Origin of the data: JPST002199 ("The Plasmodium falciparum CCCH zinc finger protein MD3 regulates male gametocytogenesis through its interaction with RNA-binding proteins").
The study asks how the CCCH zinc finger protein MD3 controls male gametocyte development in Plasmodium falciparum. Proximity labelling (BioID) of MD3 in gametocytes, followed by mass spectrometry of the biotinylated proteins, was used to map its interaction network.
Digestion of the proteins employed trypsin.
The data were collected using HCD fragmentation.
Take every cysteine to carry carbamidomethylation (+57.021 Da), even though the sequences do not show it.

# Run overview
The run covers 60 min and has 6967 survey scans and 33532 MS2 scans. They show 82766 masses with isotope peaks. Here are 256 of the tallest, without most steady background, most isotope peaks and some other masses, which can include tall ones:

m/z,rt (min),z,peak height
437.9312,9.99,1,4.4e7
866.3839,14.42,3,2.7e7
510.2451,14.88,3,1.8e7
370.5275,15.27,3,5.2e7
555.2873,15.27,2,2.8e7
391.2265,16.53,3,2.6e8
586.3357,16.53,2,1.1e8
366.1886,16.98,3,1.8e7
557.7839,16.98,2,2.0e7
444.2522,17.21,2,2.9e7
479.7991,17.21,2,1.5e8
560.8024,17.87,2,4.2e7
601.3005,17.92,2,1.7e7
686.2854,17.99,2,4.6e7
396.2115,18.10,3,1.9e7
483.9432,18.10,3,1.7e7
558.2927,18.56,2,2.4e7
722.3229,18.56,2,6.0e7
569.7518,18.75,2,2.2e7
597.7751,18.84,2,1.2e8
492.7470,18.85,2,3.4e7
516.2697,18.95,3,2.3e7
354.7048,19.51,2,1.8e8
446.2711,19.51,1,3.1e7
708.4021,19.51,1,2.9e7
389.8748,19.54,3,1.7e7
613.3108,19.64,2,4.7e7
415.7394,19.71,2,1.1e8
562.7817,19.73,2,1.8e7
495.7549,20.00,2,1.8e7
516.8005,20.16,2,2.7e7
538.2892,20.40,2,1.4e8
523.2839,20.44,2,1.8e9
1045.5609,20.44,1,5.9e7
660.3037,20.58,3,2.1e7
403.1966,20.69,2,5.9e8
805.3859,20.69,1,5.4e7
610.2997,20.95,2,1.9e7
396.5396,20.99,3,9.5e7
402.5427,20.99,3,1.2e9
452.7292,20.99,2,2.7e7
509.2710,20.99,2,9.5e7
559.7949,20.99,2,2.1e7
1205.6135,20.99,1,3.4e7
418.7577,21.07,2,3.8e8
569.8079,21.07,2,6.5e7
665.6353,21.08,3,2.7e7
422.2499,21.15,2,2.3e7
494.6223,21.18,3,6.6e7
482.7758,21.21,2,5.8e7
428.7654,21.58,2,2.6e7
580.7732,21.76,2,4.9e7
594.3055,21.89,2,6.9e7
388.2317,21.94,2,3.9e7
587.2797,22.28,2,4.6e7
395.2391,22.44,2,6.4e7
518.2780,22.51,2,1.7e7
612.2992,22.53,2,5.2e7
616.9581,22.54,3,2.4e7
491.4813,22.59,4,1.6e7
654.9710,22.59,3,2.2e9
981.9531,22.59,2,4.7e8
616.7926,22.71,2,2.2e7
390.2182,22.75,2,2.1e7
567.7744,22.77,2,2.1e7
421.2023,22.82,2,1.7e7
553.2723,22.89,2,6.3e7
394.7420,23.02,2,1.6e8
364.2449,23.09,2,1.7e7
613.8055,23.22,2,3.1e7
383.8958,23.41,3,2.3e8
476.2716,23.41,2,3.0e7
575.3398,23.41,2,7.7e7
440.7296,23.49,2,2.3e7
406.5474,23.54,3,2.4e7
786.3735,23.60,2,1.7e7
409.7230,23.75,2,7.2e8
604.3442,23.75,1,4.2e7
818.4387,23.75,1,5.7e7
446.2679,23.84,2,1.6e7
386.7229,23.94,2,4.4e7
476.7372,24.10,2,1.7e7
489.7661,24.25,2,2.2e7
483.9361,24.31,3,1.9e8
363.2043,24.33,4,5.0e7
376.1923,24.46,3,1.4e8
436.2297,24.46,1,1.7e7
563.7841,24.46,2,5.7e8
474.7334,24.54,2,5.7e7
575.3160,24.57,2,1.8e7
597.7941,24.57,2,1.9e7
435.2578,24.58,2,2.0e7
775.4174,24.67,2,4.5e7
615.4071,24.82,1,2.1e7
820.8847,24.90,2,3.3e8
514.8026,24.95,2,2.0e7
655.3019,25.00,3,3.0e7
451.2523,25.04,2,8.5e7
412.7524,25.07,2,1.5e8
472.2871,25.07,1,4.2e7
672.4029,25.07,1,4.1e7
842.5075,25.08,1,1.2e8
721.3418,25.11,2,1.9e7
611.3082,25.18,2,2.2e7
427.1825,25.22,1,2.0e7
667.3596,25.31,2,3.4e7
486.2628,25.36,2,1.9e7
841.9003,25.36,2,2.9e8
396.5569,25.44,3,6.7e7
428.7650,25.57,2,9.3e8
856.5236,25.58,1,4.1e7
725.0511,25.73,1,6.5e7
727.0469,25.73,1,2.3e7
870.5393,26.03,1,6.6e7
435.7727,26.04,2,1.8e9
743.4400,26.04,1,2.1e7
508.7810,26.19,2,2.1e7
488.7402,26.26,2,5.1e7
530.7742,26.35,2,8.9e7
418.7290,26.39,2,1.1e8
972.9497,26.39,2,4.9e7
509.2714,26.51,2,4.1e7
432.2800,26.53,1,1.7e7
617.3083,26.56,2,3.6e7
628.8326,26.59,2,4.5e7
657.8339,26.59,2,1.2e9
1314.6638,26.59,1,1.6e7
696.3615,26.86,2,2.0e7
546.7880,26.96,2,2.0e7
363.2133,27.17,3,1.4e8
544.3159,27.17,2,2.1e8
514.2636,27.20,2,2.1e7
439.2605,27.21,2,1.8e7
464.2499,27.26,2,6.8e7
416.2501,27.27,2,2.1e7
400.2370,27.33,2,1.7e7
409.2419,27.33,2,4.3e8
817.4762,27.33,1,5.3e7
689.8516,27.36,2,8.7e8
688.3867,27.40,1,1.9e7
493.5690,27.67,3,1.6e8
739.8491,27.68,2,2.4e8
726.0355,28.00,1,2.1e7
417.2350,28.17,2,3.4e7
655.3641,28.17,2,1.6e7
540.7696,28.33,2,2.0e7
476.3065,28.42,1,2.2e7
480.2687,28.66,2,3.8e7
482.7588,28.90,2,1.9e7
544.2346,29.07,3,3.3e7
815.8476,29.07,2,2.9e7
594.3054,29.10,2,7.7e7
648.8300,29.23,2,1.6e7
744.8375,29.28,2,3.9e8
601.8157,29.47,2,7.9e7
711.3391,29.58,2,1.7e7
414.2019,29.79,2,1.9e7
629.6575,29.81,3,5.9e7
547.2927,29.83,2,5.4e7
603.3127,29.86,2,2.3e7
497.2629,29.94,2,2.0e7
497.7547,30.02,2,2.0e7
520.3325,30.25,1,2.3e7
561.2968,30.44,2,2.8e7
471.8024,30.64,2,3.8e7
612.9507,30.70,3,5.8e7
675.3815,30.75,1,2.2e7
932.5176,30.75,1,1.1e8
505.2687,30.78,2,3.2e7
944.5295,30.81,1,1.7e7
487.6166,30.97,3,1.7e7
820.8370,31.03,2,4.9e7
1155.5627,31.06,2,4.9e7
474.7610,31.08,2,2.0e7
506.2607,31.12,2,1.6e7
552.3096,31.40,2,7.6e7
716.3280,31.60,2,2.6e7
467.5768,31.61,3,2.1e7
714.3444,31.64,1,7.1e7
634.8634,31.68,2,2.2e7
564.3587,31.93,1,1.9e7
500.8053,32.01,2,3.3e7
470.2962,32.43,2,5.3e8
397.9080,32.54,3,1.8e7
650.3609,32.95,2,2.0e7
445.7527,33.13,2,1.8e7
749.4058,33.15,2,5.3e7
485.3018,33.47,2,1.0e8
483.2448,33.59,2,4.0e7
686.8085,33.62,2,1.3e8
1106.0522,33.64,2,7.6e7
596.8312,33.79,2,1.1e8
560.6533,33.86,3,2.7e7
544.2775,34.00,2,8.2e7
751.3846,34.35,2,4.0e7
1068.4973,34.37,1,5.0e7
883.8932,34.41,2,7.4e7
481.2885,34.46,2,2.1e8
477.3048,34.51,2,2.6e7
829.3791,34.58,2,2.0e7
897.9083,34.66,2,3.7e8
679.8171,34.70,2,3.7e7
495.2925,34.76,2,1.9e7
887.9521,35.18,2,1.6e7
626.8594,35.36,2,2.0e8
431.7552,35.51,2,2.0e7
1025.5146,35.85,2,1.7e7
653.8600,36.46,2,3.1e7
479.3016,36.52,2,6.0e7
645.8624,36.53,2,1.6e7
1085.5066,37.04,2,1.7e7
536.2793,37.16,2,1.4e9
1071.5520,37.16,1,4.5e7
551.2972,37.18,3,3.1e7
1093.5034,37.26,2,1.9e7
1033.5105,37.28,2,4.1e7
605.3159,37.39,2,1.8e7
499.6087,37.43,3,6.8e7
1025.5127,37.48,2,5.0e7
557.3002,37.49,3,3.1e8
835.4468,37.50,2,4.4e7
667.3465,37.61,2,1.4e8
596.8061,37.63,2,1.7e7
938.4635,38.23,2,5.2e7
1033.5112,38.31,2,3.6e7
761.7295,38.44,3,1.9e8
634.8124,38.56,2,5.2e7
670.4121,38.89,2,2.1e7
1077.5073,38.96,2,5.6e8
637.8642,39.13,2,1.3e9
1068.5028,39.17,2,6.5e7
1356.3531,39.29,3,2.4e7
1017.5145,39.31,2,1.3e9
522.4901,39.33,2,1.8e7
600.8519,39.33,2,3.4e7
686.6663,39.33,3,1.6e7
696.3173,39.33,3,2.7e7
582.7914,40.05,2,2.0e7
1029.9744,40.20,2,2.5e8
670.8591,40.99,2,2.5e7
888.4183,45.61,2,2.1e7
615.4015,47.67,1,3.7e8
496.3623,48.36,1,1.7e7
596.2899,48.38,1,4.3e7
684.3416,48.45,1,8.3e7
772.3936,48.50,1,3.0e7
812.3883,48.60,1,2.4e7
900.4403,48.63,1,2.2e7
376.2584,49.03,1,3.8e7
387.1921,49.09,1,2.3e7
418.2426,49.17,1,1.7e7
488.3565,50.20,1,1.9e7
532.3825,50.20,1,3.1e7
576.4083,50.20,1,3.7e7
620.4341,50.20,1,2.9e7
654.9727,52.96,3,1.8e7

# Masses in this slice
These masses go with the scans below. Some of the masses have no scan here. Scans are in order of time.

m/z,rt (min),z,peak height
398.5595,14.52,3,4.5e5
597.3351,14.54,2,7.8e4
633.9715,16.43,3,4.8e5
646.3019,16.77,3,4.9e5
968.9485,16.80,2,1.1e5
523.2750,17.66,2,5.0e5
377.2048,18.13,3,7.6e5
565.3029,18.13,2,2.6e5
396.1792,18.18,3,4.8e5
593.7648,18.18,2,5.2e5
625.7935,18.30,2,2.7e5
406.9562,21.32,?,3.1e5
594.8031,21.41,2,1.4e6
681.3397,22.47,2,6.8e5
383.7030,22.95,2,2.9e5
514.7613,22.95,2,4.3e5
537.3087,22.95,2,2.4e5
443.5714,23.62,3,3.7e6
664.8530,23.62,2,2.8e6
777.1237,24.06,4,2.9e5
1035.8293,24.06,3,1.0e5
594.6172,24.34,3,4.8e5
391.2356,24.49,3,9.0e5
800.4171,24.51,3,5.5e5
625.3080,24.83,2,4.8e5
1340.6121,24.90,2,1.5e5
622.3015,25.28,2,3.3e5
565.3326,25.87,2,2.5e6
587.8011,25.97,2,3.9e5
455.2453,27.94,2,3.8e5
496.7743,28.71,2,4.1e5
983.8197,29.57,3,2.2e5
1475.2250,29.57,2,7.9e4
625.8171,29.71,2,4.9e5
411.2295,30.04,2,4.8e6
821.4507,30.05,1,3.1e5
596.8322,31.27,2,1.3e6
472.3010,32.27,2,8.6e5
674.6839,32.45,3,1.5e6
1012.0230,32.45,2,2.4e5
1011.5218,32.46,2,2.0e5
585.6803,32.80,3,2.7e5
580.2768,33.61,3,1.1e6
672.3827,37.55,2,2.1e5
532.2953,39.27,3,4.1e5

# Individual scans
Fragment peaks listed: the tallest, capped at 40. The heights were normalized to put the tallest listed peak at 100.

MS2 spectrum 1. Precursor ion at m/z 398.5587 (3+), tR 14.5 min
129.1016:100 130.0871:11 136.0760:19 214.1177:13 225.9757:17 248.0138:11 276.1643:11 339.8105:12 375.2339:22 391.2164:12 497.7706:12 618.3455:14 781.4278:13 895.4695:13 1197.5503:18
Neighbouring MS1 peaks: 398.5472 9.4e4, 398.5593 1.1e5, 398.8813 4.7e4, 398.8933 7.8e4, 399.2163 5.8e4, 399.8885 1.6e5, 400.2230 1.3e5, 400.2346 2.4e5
Potential peptides:
1. AKVNYDKVTR [confident, 99%]
Fragment annotation: 136.08 = imm(Y) | 276.16 = y2 | 375.23 = y3 | 391.22 = y6^2 | 497.77 = y8^2 | 618.35 = y5 | 781.43 = y6 | 895.47 = y7

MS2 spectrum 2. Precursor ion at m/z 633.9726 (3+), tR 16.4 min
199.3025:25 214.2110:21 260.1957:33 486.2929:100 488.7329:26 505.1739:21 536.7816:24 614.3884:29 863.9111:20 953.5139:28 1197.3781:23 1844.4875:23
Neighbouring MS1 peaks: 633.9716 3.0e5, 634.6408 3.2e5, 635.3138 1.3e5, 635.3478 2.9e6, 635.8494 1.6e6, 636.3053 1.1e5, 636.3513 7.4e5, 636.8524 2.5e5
Potential peptides:
1. KENNNNNDDEVKPELK [fairly confident, 90%]
Fragment annotation: 260.20 = y2 | 486.29 = y4 | 536.78 = y9^2 | 614.39 = y5

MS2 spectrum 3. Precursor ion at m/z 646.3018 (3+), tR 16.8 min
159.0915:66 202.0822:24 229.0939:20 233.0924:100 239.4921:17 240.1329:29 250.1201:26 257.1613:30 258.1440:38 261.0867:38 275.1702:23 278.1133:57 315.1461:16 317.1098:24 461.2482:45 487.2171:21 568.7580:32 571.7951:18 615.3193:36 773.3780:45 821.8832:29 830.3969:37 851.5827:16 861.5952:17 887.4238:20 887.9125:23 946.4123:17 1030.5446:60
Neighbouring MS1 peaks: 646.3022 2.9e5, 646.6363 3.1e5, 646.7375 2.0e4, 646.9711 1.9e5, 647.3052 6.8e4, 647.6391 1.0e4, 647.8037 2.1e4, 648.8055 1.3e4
Potential peptides:
1. YNNSNDAQGGNKNVWQK [fairly confident, 90%]
Fragment annotation: 159.09 = imm(W) | 202.08 = internal NS | 229.09 = internal NN | 250.12 = a2 | 257.16 = y2-H2O | 258.14 = y2-NH3 | 261.09 = b2-NH3 | 275.17 = y2 | 278.11 = b2 | 315.15 = internal WQ | 317.11 = internal SND | 461.25 = y3 | 615.32 = y11^2 | 773.38 = y14^2 | 821.88 = y15-NH3^2 | 830.40 = y15^2 | 887.42 = y16^2 | 1030.54 = y9

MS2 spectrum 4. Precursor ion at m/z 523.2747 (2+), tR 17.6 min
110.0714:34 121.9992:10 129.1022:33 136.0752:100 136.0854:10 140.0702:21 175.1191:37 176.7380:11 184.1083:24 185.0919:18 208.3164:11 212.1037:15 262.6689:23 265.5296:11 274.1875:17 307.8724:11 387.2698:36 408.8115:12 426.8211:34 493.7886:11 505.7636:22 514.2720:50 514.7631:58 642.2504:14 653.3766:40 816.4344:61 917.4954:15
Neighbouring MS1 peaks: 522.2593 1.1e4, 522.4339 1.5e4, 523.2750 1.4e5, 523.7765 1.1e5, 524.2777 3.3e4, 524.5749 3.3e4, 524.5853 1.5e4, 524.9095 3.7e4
Potential peptides:
1. QTYEHIVR [confident, 99%]
Fragment annotation: 110.07 = imm(H) | 136.08 = imm(Y) | 175.12 = y1 | 212.10 = b2-H2O | 262.67 = y4^2 | 274.19 = y2 | 387.27 = y3 | 514.27 = parent-H2O^2 | 514.76 = parent-NH3^2 | 642.25 = b5-NH3 | 653.38 = y5 | 816.43 = y6 | 917.50 = y7

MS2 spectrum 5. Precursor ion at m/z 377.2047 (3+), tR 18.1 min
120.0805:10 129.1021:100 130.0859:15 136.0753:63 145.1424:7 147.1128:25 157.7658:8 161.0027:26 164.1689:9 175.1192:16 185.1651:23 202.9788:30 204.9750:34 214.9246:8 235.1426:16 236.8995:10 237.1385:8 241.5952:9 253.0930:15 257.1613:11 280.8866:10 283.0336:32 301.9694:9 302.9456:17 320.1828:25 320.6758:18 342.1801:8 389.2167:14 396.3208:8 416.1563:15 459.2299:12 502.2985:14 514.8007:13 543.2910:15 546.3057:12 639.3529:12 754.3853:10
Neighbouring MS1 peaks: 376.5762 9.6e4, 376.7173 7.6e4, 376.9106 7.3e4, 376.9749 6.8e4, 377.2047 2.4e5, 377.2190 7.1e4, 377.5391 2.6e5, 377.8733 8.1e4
Potential peptides:
1. IVYDHINQK [confident, 99%]
Fragment annotation: 129.10 = y1-H2O | 130.09 = y1-NH3 | 136.08 = imm(Y) | 147.11 = y1 | 185.17 = a2 | 257.16 = y2-H2O | 320.18 = y5^2 | 389.22 = y3 | 416.16 = internal YDH | 459.23 = y7^2 | 502.30 = y4 | 639.35 = y5 | 754.39 = y6

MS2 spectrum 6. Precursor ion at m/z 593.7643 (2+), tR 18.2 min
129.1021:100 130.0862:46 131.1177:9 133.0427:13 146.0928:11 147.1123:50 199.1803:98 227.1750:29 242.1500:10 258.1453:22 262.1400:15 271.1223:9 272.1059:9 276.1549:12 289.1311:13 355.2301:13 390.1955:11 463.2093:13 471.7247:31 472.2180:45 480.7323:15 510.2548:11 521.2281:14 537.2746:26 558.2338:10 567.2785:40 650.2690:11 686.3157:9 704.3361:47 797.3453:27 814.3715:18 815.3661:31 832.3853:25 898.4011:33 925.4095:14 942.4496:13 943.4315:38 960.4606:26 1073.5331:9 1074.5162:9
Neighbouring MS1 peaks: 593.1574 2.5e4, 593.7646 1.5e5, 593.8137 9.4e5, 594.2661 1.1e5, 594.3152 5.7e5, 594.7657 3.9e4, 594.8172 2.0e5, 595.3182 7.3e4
Potential peptides:
1. CKTFEMGADK [confident, 99%]
Fragment annotation: 129.10 = y1-H2O | 130.09 = y1-NH3 | 133.04 = a1 | 147.11 = y1 | 262.14 = y2 | 271.12 = b2-H2O | 272.11 = b2-NH3 | 289.13 = b2 | 390.20 = y4 | 650.27 = y6 | 797.35 = b6 | 898.40 = y8
Looks chimeric with: LLQQHGSFEK/2 at m/z 593.81, with 227.18 = b2 | 276.15 = y2 | 355.23 = b3 | 510.25 = y4 | 567.28 = y5 | 704.34 = y6 | 1073.53 = y9

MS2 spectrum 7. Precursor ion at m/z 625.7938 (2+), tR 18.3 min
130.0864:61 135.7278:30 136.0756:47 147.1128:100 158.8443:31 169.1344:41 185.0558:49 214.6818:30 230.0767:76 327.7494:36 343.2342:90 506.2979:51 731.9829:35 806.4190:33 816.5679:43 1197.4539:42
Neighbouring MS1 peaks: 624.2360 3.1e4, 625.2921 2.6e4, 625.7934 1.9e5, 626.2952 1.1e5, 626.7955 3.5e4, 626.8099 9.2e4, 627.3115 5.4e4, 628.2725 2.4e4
Potential peptides:
1. DNTNYHYPVK [confident, 99%]
Fragment annotation: 130.09 = y1-NH3 | 136.08 = imm(Y) | 147.11 = y1 | 230.08 = b2 | 343.23 = y3 | 506.30 = y4 | 806.42 = y6

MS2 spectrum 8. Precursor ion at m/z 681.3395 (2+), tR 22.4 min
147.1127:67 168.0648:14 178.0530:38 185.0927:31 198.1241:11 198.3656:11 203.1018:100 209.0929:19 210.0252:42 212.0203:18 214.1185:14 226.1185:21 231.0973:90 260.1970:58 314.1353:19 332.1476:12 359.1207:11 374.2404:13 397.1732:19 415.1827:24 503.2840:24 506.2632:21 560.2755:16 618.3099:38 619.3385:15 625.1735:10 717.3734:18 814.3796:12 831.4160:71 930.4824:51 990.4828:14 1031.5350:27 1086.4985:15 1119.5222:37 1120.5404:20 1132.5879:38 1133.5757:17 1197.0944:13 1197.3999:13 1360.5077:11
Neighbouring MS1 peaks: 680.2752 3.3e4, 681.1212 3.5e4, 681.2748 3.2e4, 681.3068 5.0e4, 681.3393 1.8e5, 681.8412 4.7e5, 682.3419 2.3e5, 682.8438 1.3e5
Potential peptides:
1. NKEDQQIMDIK [confident, 99%]
Fragment annotation: 147.11 = y1 | 226.12 = b2-NH3 | 260.20 = y2 | 506.26 = y4 | 560.28 = y9^2 | 619.34 = y5 | 990.48 = y8 | 1119.52 = y9

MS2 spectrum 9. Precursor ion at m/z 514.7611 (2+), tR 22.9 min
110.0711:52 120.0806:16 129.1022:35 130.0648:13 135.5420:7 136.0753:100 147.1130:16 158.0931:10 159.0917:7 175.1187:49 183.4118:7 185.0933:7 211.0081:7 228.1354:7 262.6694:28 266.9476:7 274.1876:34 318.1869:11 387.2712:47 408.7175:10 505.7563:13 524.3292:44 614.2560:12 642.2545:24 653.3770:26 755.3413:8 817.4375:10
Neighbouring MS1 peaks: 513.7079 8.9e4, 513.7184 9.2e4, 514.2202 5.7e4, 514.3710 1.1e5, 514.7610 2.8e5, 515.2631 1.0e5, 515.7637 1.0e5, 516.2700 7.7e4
Against scan 4, this peptide measures about 17.03 Da lighter. Shared peaks include scan 4's y1, y2, y3, y4^2 and y5.
Potential peptides:
1. [-17.0265]-QTYEHIVR [confident, 99%]
Fragment annotation: 110.07 = imm(H) | 136.08 = imm(Y) | 158.09 = y1-NH3 | 175.12 = y1 | 185.09 = a2 | 262.67 = y4^2 | 274.19 = y2 | 318.19 = y5-H2O^2 | 387.27 = y3 | 408.72 = y6^2 | 505.76 = parent-H2O^2 | 524.33 = y4 | 614.26 = a5 | 642.25 = b5 | 653.38 = y5 | 755.34 = b6

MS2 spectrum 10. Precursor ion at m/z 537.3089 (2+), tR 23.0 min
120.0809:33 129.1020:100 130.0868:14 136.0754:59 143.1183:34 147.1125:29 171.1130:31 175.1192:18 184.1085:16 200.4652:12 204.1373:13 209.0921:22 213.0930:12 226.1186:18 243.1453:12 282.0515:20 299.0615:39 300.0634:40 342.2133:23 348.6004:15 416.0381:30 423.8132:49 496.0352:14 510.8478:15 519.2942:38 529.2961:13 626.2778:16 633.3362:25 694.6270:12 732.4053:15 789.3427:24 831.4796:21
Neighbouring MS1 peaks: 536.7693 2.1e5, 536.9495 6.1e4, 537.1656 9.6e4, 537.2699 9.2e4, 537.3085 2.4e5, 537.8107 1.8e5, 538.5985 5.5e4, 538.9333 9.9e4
Potential peptides:
1. NKVVNPFAGK [confident, 99%]
Fragment annotation: 120.08 = imm(F) | 129.10 = y1-H2O | 130.09 = y1-NH3 | 147.11 = y1 | 204.14 = y2 | 226.12 = b2-NH3 | 243.15 = b2 | 342.21 = b3 | 519.29 = y5 | 633.34 = y6 | 732.41 = y7 | 831.48 = y8

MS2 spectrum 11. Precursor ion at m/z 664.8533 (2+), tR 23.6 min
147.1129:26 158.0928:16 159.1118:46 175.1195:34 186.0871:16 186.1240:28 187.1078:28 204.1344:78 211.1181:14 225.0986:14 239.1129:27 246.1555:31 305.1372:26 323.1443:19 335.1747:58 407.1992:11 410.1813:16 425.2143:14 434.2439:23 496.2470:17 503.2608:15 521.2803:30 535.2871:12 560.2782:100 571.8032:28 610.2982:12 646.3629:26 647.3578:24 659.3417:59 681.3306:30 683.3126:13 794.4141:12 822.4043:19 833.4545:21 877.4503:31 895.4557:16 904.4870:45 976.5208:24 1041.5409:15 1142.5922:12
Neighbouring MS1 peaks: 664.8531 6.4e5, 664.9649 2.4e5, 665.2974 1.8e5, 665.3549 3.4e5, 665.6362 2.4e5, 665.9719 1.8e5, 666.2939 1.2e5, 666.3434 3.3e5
Potential peptides:
1. SVTHANALTVMGK [confident, 99%]
Fragment annotation: 147.11 = y1 | 158.09 = internal AN-CO | 159.11 = a2 | 186.09 = internal AN | 186.12 = y2-H2O | 187.11 = b2 | 204.13 = y2 | 211.12 = internal TH-CO | 239.11 = internal TH | 323.14 = internal HAN | 335.17 = y3 | 407.20 = b4-H2O | 425.21 = b4 | 434.24 = y4 | 496.25 = b5 | 521.28 = y10^2 | 535.29 = y5 | 571.80 = y11^2 | 610.30 = b6 | 681.33 = b7 | 794.41 = b8 | 833.45 = y8 | 877.45 = b9-H2O | 895.46 = b9 | 904.49 = y9 | 976.52 = b10-H2O | 1041.54 = y10 | 1142.59 = y11

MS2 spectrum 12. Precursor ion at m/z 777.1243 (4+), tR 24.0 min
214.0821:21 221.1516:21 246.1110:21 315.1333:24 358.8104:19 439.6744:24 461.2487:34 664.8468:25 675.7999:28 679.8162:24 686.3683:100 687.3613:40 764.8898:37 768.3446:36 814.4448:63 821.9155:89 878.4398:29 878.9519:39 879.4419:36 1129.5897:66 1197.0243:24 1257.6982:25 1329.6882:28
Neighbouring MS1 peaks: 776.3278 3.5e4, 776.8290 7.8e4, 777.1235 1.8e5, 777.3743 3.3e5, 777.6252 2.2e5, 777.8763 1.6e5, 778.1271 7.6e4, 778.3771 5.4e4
Potential peptides:
1. GSSTSDKNTTENQLNAEAQSEVKPQWQK [fairly confident, 90%]
Fragment annotation: 214.08 = b3-H2O | 315.13 = b4-H2O | 461.25 = y3 | 664.85 = y11^2 | 675.80 = b13^2 | 686.37 = y5 | 764.89 = y13^2 | 814.44 = y6 | 821.92 = y14^2 | 878.44 = y15^2 | 1129.59 = y9

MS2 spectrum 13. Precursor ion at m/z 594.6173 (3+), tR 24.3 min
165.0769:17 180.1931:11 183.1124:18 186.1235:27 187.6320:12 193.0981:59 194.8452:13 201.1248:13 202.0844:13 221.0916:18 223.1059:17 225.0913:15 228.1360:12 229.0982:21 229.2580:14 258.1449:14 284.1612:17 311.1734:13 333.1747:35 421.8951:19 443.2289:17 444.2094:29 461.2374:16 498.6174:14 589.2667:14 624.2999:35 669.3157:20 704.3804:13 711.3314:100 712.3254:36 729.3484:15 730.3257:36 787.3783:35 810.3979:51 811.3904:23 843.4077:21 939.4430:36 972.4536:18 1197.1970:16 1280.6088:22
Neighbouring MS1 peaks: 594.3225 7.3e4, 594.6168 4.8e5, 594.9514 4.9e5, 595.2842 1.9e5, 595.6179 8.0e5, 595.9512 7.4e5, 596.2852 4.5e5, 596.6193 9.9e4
Potential peptides:
1. GGSDGKPMIEVSYQGEK [confident, 99%]
Fragment annotation: 186.12 = internal GK | 202.08 = b3 | 258.14 = y2-H2O | 333.17 = y3 | 443.23 = y4-H2O | 444.21 = y4-NH3 | 461.24 = y4 | 624.30 = y5 | 711.33 = y6 | 730.33 = b8 | 810.40 = y7 | 843.41 = b9 | 939.44 = y8 | 972.45 = b10 | 1280.61 = y11

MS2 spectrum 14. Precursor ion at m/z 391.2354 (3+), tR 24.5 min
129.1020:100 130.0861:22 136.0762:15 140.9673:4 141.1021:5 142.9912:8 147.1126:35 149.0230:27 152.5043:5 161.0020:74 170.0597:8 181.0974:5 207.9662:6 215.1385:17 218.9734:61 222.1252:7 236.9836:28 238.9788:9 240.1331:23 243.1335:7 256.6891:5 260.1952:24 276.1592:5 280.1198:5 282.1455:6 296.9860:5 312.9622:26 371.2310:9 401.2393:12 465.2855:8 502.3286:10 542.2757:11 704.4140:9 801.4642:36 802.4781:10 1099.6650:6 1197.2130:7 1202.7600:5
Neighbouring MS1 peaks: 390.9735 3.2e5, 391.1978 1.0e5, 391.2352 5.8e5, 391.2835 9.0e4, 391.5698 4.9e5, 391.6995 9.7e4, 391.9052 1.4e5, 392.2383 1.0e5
Potential peptides:
1. LEKPTTLELK [confident, 99%]
Fragment annotation: 129.10 = y1-H2O | 130.09 = y1-NH3 | 147.11 = y1 | 215.14 = a2 | 243.13 = b2 | 260.20 = y2 | 276.16 = b5-H2O^2 | 371.23 = b3 | 401.24 = y7^2 | 465.29 = y8^2 | 502.33 = y4 | 704.41 = y6 | 801.46 = y7

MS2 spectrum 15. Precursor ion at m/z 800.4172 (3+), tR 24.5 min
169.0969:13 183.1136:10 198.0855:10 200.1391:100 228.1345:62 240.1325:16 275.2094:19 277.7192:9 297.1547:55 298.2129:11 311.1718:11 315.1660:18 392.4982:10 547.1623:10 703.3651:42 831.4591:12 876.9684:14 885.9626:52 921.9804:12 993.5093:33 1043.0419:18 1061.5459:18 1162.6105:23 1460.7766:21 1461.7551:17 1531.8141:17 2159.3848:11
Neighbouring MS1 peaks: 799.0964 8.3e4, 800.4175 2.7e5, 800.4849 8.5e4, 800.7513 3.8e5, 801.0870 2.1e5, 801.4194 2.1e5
Potential peptides:
1. NLSVGSAPAAAAQVTTEKPSEDKK [fairly confident, 90%]
Fragment annotation: 169.10 = internal AP | 200.14 = a2 | 228.13 = b2 | 240.13 = internal APA | 275.21 = y2 | 297.15 = b3-H2O | 311.17 = internal APAA | 315.17 = b3 | 703.37 = y6 | 831.46 = y7 | 876.97 = y17-H2O^2 | 885.96 = y17^2 | 993.51 = y20^2 | 1043.04 = y21^2 | 1061.55 = y9 | 1162.61 = y10 | 1460.78 = y13 | 1531.81 = y14

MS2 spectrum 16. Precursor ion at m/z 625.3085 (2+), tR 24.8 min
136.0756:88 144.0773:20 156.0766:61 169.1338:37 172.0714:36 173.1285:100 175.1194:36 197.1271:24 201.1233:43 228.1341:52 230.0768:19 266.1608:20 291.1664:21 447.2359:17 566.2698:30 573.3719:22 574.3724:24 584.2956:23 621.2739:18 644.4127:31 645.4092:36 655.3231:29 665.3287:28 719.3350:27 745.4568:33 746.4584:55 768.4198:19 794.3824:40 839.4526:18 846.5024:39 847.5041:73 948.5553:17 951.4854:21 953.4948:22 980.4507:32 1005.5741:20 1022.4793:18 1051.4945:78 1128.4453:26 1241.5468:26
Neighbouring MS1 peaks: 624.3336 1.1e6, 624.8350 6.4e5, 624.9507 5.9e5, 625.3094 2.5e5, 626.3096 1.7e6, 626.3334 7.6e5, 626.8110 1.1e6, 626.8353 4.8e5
Potential peptides:
1. INDELCTISGK [fairly confident, 90%]
Fragment annotation: 228.13 = b2 | 291.17 = y3 | 665.33 = y6 | 1022.48 = y9

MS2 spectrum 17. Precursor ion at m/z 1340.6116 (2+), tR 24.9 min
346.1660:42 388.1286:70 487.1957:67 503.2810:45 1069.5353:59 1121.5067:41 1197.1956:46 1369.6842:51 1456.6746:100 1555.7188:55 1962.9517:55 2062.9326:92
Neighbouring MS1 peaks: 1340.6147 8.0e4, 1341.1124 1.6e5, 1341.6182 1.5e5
Potential peptides:
1. CGSTVITDQYVSGQDNSEHVVQEK [tentative, 60%]
Fragment annotation: 388.13 = b4-H2O | 487.20 = b5-H2O | 503.28 = y4 | 1069.54 = y9 | 1456.67 = y13 | 1555.72 = y14 | 2062.93 = y18

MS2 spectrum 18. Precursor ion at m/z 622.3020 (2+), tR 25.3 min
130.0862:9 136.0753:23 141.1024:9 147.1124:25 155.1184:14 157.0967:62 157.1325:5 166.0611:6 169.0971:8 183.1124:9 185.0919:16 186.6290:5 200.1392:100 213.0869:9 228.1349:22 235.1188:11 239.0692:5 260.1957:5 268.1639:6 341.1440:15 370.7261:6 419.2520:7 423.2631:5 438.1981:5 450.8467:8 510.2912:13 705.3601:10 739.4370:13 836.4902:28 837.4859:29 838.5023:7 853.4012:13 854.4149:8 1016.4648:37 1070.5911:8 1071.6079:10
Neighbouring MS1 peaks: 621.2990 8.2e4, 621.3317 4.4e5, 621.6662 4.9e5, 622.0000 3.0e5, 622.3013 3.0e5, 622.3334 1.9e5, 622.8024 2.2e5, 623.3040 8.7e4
Potential peptides:
1. NIYGNGDSYLK [confident, 99%]
Fragment annotation: 130.09 = y1-NH3 | 136.08 = imm(Y) | 147.11 = y1 | 200.14 = a2 | 228.13 = b2 | 260.20 = y2 | 423.26 = y3 | 510.29 = y4 | 853.40 = y8 | 1016.46 = y9

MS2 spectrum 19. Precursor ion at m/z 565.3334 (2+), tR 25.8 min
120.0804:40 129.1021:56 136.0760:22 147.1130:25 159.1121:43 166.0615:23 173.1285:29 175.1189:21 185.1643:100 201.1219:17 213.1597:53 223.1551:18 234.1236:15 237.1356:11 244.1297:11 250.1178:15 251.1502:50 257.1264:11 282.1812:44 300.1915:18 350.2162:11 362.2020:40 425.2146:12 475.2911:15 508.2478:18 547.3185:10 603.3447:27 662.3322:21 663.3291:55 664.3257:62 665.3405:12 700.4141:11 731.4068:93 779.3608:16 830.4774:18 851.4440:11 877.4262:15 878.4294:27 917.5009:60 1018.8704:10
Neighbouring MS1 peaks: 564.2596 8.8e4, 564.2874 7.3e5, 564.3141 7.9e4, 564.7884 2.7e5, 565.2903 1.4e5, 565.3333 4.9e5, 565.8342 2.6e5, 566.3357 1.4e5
Potential peptides:
1. VLSVGAGAINTK [confident, 99%]
Fragment annotation: 129.10 = y1-H2O | 147.11 = y1 | 173.13 = internal LS-CO | 185.16 = a2 | 201.12 = internal LS | 213.16 = b2 | 244.13 = internal SVG | 257.13 = internal GAGA | 282.18 = b3-H2O | 300.19 = b3 | 362.20 = y3 | 475.29 = y4 | 603.34 = y6 | 731.41 = y8 | 830.48 = y9 | 917.50 = y10

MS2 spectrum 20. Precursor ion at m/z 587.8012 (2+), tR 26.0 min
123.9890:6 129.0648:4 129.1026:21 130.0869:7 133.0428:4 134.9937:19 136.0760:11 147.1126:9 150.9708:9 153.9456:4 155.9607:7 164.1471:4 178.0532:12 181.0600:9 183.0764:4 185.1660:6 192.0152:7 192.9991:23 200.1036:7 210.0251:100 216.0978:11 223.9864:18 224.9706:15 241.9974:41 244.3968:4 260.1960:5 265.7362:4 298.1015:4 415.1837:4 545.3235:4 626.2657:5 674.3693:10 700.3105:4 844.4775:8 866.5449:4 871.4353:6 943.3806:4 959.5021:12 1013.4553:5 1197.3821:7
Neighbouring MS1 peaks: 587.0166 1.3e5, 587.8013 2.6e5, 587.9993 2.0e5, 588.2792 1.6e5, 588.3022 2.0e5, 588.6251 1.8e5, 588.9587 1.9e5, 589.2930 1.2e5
Potential peptides:
1. SQDGIEADVIK [fairly confident, 90%]
Fragment annotation: 129.10 = y1-H2O | 130.09 = y1-NH3 | 147.11 = y1 | 216.10 = b2 | 260.20 = y2 | 545.32 = y5 | 674.37 = y6 | 844.48 = y8 | 959.50 = y9

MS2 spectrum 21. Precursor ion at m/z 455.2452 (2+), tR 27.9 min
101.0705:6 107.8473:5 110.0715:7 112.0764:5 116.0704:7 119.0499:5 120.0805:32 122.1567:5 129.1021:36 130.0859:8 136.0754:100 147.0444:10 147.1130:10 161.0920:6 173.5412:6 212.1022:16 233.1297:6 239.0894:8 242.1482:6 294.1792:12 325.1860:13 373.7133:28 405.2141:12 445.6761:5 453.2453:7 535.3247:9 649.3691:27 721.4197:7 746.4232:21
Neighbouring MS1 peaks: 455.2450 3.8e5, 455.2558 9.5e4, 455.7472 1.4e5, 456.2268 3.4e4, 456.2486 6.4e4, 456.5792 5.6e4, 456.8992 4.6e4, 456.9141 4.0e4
Potential peptides:
1. YPNIQFK [fairly confident, 95%]
Fragment annotation: 101.07 = imm(Q) | 120.08 = imm(F) | 129.10 = y1-H2O | 130.09 = y1-NH3 | 136.08 = imm(Y) | 147.11 = y1 | 212.10 = internal PN | 233.13 = a2 | 242.15 = internal IQ | 294.18 = y2 | 325.19 = y5^2 | 373.71 = y6^2 | 405.21 = y3-NH3 | 453.25 = internal PNIQ | 535.32 = y4 | 649.37 = y5 | 746.42 = y6

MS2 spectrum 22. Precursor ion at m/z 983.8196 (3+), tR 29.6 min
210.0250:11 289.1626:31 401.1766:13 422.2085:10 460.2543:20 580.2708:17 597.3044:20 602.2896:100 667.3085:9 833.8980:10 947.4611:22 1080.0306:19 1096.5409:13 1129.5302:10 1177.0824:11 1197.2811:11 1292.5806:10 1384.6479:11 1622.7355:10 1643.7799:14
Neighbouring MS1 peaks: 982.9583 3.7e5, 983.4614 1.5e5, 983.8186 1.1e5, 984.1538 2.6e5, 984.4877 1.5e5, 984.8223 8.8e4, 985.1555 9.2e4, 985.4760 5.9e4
Potential peptides:
1. GTQNPVPPPPAPPLTNNQGENNIPTDNR [fairly confident, 90%]
Fragment annotation: 289.16 = y2 | 401.18 = b4 | 460.25 = internal PPPPA | 580.27 = b6-NH3 | 597.30 = b6 | 602.29 = y5 | 947.46 = y17^2 | 1080.03 = y20^2 | 1129.53 = y10 | 1177.08 = y22^2

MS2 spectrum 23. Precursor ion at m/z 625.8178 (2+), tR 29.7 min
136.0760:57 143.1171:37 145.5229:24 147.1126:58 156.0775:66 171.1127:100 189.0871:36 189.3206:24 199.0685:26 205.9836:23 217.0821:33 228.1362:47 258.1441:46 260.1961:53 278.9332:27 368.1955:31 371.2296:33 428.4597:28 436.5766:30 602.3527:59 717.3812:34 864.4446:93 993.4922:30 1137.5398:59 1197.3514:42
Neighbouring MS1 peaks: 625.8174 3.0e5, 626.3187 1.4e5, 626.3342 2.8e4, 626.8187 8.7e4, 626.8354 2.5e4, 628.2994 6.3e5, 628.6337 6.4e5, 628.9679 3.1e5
Potential peptides:
1. LGSEFDNVELK [confident, 99%]
Fragment annotation: 143.12 = a2 | 147.11 = y1 | 171.11 = b2 | 189.09 = internal SE-CO | 217.08 = internal SE | 258.14 = b3 | 260.20 = y2 | 371.23 = y3-H2O | 602.35 = y5 | 717.38 = y6 | 864.44 = y7 | 993.49 = y8 | 1137.54 = y10

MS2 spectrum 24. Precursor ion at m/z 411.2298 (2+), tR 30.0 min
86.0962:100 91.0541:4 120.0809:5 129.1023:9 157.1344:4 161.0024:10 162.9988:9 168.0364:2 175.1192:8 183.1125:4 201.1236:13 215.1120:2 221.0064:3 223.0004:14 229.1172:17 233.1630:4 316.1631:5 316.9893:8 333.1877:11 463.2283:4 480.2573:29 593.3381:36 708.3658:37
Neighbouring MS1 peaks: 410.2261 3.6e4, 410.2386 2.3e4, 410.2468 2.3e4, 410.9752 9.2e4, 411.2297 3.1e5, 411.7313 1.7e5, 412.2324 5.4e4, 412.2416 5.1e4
Potential peptides:
1. IDIFTGR [confident, 98%]
Fragment annotation: 86.10 = imm(L/I) | 120.08 = imm(F) | 175.12 = y1 | 201.12 = a2 | 215.11 = y2-NH3 | 229.12 = b2 | 316.16 = y3-NH3 | 333.19 = y3 | 463.23 = y4-NH3 | 480.26 = y4 | 593.34 = y5 | 708.37 = y6

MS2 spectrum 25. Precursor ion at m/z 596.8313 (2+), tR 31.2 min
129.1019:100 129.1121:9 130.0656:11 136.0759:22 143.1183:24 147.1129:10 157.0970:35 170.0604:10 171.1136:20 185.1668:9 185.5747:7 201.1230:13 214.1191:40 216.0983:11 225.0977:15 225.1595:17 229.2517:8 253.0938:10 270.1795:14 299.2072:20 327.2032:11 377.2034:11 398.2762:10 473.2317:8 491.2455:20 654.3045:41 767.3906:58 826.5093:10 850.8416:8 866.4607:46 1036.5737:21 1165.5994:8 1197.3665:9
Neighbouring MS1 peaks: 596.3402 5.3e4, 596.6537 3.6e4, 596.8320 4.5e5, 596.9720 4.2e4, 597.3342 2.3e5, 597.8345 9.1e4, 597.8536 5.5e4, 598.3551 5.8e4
Potential peptides:
1. GVGLVLYNTEK [confident, 99%]
Fragment annotation: 129.10 = a2 | 136.08 = imm(Y) | 143.12 = internal GL-CO | 147.11 = y1 | 157.10 = b2 | 171.11 = internal GL | 214.12 = b3 | 216.10 = internal NT | 270.18 = internal VGL | 299.21 = a4 | 327.20 = b4 | 377.20 = y3 | 473.23 = y4-H2O | 491.25 = y4 | 654.30 = y5 | 767.39 = y6 | 866.46 = y7 | 1036.57 = y9

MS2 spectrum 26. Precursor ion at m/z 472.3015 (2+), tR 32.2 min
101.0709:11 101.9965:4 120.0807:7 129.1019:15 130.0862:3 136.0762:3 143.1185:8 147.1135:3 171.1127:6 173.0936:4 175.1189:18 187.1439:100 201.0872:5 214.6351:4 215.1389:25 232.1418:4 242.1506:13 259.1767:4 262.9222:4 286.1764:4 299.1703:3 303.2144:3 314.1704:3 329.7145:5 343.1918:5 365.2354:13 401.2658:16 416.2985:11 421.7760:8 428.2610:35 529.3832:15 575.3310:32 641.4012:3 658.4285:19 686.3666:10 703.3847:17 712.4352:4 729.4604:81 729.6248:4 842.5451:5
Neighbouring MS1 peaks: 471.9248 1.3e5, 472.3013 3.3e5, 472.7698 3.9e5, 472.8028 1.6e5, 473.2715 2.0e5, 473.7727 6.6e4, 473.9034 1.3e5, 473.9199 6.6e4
Potential peptides:
1. TLAEIIKR [confident, 99%]
Fragment annotation: 173.09 = internal AE-CO | 175.12 = y1 | 187.14 = a2 | 201.09 = internal AE | 215.14 = b2 | 286.18 = b3 | 303.21 = y2 | 314.17 = internal LAE | 329.71 = y5^2 | 365.24 = y6^2 | 416.30 = y3 | 421.78 = y7^2 | 529.38 = y4 | 641.40 = y5-NH3 | 658.43 = y5 | 712.44 = y6-NH3 | 729.46 = y6 | 842.55 = y7

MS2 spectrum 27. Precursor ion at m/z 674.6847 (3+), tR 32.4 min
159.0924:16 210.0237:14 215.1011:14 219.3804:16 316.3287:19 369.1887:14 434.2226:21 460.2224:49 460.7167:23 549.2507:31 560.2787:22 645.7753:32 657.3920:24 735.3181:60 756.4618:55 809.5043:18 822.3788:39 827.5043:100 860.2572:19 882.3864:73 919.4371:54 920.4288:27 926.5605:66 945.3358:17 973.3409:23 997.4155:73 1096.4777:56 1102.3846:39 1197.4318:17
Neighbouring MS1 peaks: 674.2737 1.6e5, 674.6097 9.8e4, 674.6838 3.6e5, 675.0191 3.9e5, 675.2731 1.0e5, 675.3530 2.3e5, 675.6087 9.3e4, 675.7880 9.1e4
Potential peptides:
1. KIIGASSVAVVDFGEDSAEK [fairly confident, 90%]
Fragment annotation: 215.10 = internal VD | 434.22 = y4 | 549.25 = y5 | 657.39 = b7 | 735.32 = y7 | 756.46 = b8 | 827.50 = b9 | 882.39 = y8 | 926.56 = b10 | 997.42 = y9 | 1096.48 = y10

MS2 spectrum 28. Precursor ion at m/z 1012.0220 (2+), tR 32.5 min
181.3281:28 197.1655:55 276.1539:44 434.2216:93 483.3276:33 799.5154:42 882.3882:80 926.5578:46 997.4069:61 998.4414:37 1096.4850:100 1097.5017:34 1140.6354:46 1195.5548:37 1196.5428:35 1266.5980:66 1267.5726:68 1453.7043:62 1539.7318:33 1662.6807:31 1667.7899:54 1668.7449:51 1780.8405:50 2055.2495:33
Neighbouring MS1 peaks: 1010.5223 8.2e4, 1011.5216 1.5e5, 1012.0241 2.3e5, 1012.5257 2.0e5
Potential peptides:
1. KIIGASSVAVVDFGEDSAEK selected as M+1 [confident, 99%]
Fragment annotation: 276.15 = y2 | 434.22 = y4 | 483.33 = b5 | 882.39 = y8 | 926.56 = b10 | 997.41 = y9 | 1096.49 = y10 | 1195.55 = y11 | 1266.60 = y12 | 1539.73 = y15 | 1667.79 = y17 | 1780.84 = y18

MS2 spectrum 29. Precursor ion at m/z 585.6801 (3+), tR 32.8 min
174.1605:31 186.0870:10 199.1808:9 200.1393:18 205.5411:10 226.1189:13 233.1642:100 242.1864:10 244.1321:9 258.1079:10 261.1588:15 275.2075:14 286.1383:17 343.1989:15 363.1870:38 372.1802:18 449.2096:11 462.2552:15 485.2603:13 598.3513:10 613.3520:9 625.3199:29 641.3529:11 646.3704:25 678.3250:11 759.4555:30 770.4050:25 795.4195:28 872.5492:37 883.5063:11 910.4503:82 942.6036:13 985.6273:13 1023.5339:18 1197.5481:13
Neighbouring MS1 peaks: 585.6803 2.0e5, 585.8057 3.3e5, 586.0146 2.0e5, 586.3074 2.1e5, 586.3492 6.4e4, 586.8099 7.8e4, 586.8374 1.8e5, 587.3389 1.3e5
Potential peptides:
1. DKVIGQEIIIEEIKK [confident, 99%]
Fragment annotation: 226.12 = b2-H2O | 244.13 = b2 | 275.21 = y2 | 343.20 = b3 | 485.26 = internal IIEE | 613.35 = y10-NH3^2 | 641.35 = b6 | 646.37 = y5 | 759.46 = y6 | 770.41 = b7 | 872.55 = y7 | 985.63 = y8

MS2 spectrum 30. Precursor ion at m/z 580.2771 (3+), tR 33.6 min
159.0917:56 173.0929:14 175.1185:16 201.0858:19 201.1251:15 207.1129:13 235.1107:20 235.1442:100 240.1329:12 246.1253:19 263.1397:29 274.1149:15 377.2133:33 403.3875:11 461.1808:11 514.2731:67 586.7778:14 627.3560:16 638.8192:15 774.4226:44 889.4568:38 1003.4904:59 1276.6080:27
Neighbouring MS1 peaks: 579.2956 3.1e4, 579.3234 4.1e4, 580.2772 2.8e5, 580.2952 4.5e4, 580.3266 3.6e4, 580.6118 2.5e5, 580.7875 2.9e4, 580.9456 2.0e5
Potential peptides:
1. VYAESWNDFIHTTR [confident, 99%]
Fragment annotation: 159.09 = imm(W) | 173.09 = internal AE-CO | 175.12 = y1 | 201.09 = internal AE | 235.14 = a2 | 263.14 = b2 | 377.21 = y3 | 514.27 = y4 | 586.78 = y9-NH3^2 | 627.36 = y5 | 774.42 = y6 | 889.46 = y7 | 1003.49 = y8 | 1276.61 = y10

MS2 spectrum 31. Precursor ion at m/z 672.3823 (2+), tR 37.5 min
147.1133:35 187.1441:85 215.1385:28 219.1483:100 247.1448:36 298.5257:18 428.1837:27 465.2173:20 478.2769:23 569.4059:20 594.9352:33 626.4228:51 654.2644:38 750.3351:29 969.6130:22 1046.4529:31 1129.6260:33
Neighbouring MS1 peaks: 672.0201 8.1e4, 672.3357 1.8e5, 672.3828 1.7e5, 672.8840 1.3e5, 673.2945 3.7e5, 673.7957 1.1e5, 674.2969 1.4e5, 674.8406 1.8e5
Potential peptides:
1. TLCETLGPLIVK [fairly confident, 90%]
Fragment annotation: 147.11 = y1 | 187.14 = a2 | 215.14 = b2 | 569.41 = y5 | 626.42 = y6 | 969.61 = y9 | 1129.63 = y10

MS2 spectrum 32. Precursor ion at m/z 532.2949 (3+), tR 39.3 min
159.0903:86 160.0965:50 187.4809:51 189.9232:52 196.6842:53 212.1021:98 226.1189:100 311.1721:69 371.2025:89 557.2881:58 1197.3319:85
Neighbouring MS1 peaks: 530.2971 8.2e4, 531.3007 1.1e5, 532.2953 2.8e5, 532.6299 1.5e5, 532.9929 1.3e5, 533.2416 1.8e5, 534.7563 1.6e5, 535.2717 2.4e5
Potential peptides:
1. PNVYLPQILWHSK [fairly confident, 90%]
Fragment annotation: 159.09 = imm(W) | 212.10 = b2 | 226.12 = internal PQ | 311.17 = b3 | 371.20 = y3 | 557.29 = y4

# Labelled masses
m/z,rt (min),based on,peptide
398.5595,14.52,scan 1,AKVNYDKVTR
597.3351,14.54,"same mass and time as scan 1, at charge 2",AKVNYDKVTR
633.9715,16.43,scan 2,KENNNNNDDEVKPELK
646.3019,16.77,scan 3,YNNSNDAQGGNKNVWQK
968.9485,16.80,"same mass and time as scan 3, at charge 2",YNNSNDAQGGNKNVWQK
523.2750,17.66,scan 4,QTYEHIVR
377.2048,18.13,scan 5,IVYDHINQK
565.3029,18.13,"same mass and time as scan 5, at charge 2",IVYDHINQK
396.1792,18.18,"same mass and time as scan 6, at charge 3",CKTFEMGADK
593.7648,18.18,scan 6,CKTFEMGADK
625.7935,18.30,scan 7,DNTNYHYPVK
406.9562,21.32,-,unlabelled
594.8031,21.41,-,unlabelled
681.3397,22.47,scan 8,NKEDQQIMDIK
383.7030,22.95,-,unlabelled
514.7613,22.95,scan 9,[-17.0265]-QTYEHIVR
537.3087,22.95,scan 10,NKVVNPFAGK
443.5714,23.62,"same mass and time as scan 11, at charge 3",SVTHANALTVMGK
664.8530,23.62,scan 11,SVTHANALTVMGK
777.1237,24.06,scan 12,GSSTSDKNTTENQLNAEAQSEVKPQWQK
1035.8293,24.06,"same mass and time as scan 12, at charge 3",GSSTSDKNTTENQLNAEAQSEVKPQWQK
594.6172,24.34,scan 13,GGSDGKPMIEVSYQGEK
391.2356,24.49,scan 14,LEKPTTLELK
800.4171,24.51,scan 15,NLSVGSAPAAAAQVTTEKPSEDKK
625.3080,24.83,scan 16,INDELCTISGK
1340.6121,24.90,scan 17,CGSTVITDQYVSGQDNSEHVVQEK (uncertain)
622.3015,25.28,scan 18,NIYGNGDSYLK
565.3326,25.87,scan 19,VLSVGAGAINTK
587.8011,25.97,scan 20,SQDGIEADVIK
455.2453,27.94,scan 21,YPNIQFK
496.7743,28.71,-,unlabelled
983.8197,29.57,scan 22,GTQNPVPPPPAPPLTNNQGENNIPTDNR
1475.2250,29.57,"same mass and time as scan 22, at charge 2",GTQNPVPPPPAPPLTNNQGENNIPTDNR
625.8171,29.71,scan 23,LGSEFDNVELK
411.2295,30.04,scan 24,IDIFTGR
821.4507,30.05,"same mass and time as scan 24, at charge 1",IDIFTGR
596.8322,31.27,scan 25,GVGLVLYNTEK
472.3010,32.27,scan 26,TLAEIIKR
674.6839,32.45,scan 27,KIIGASSVAVVDFGEDSAEK
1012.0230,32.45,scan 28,KIIGASSVAVVDFGEDSAEK selected as M+1
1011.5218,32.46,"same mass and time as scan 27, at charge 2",KIIGASSVAVVDFGEDSAEK
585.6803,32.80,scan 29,DKVIGQEIIIEEIKK
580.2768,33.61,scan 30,VYAESWNDFIHTTR
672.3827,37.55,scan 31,TLCETLGPLIVK
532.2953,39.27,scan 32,PNVYLPQILWHSK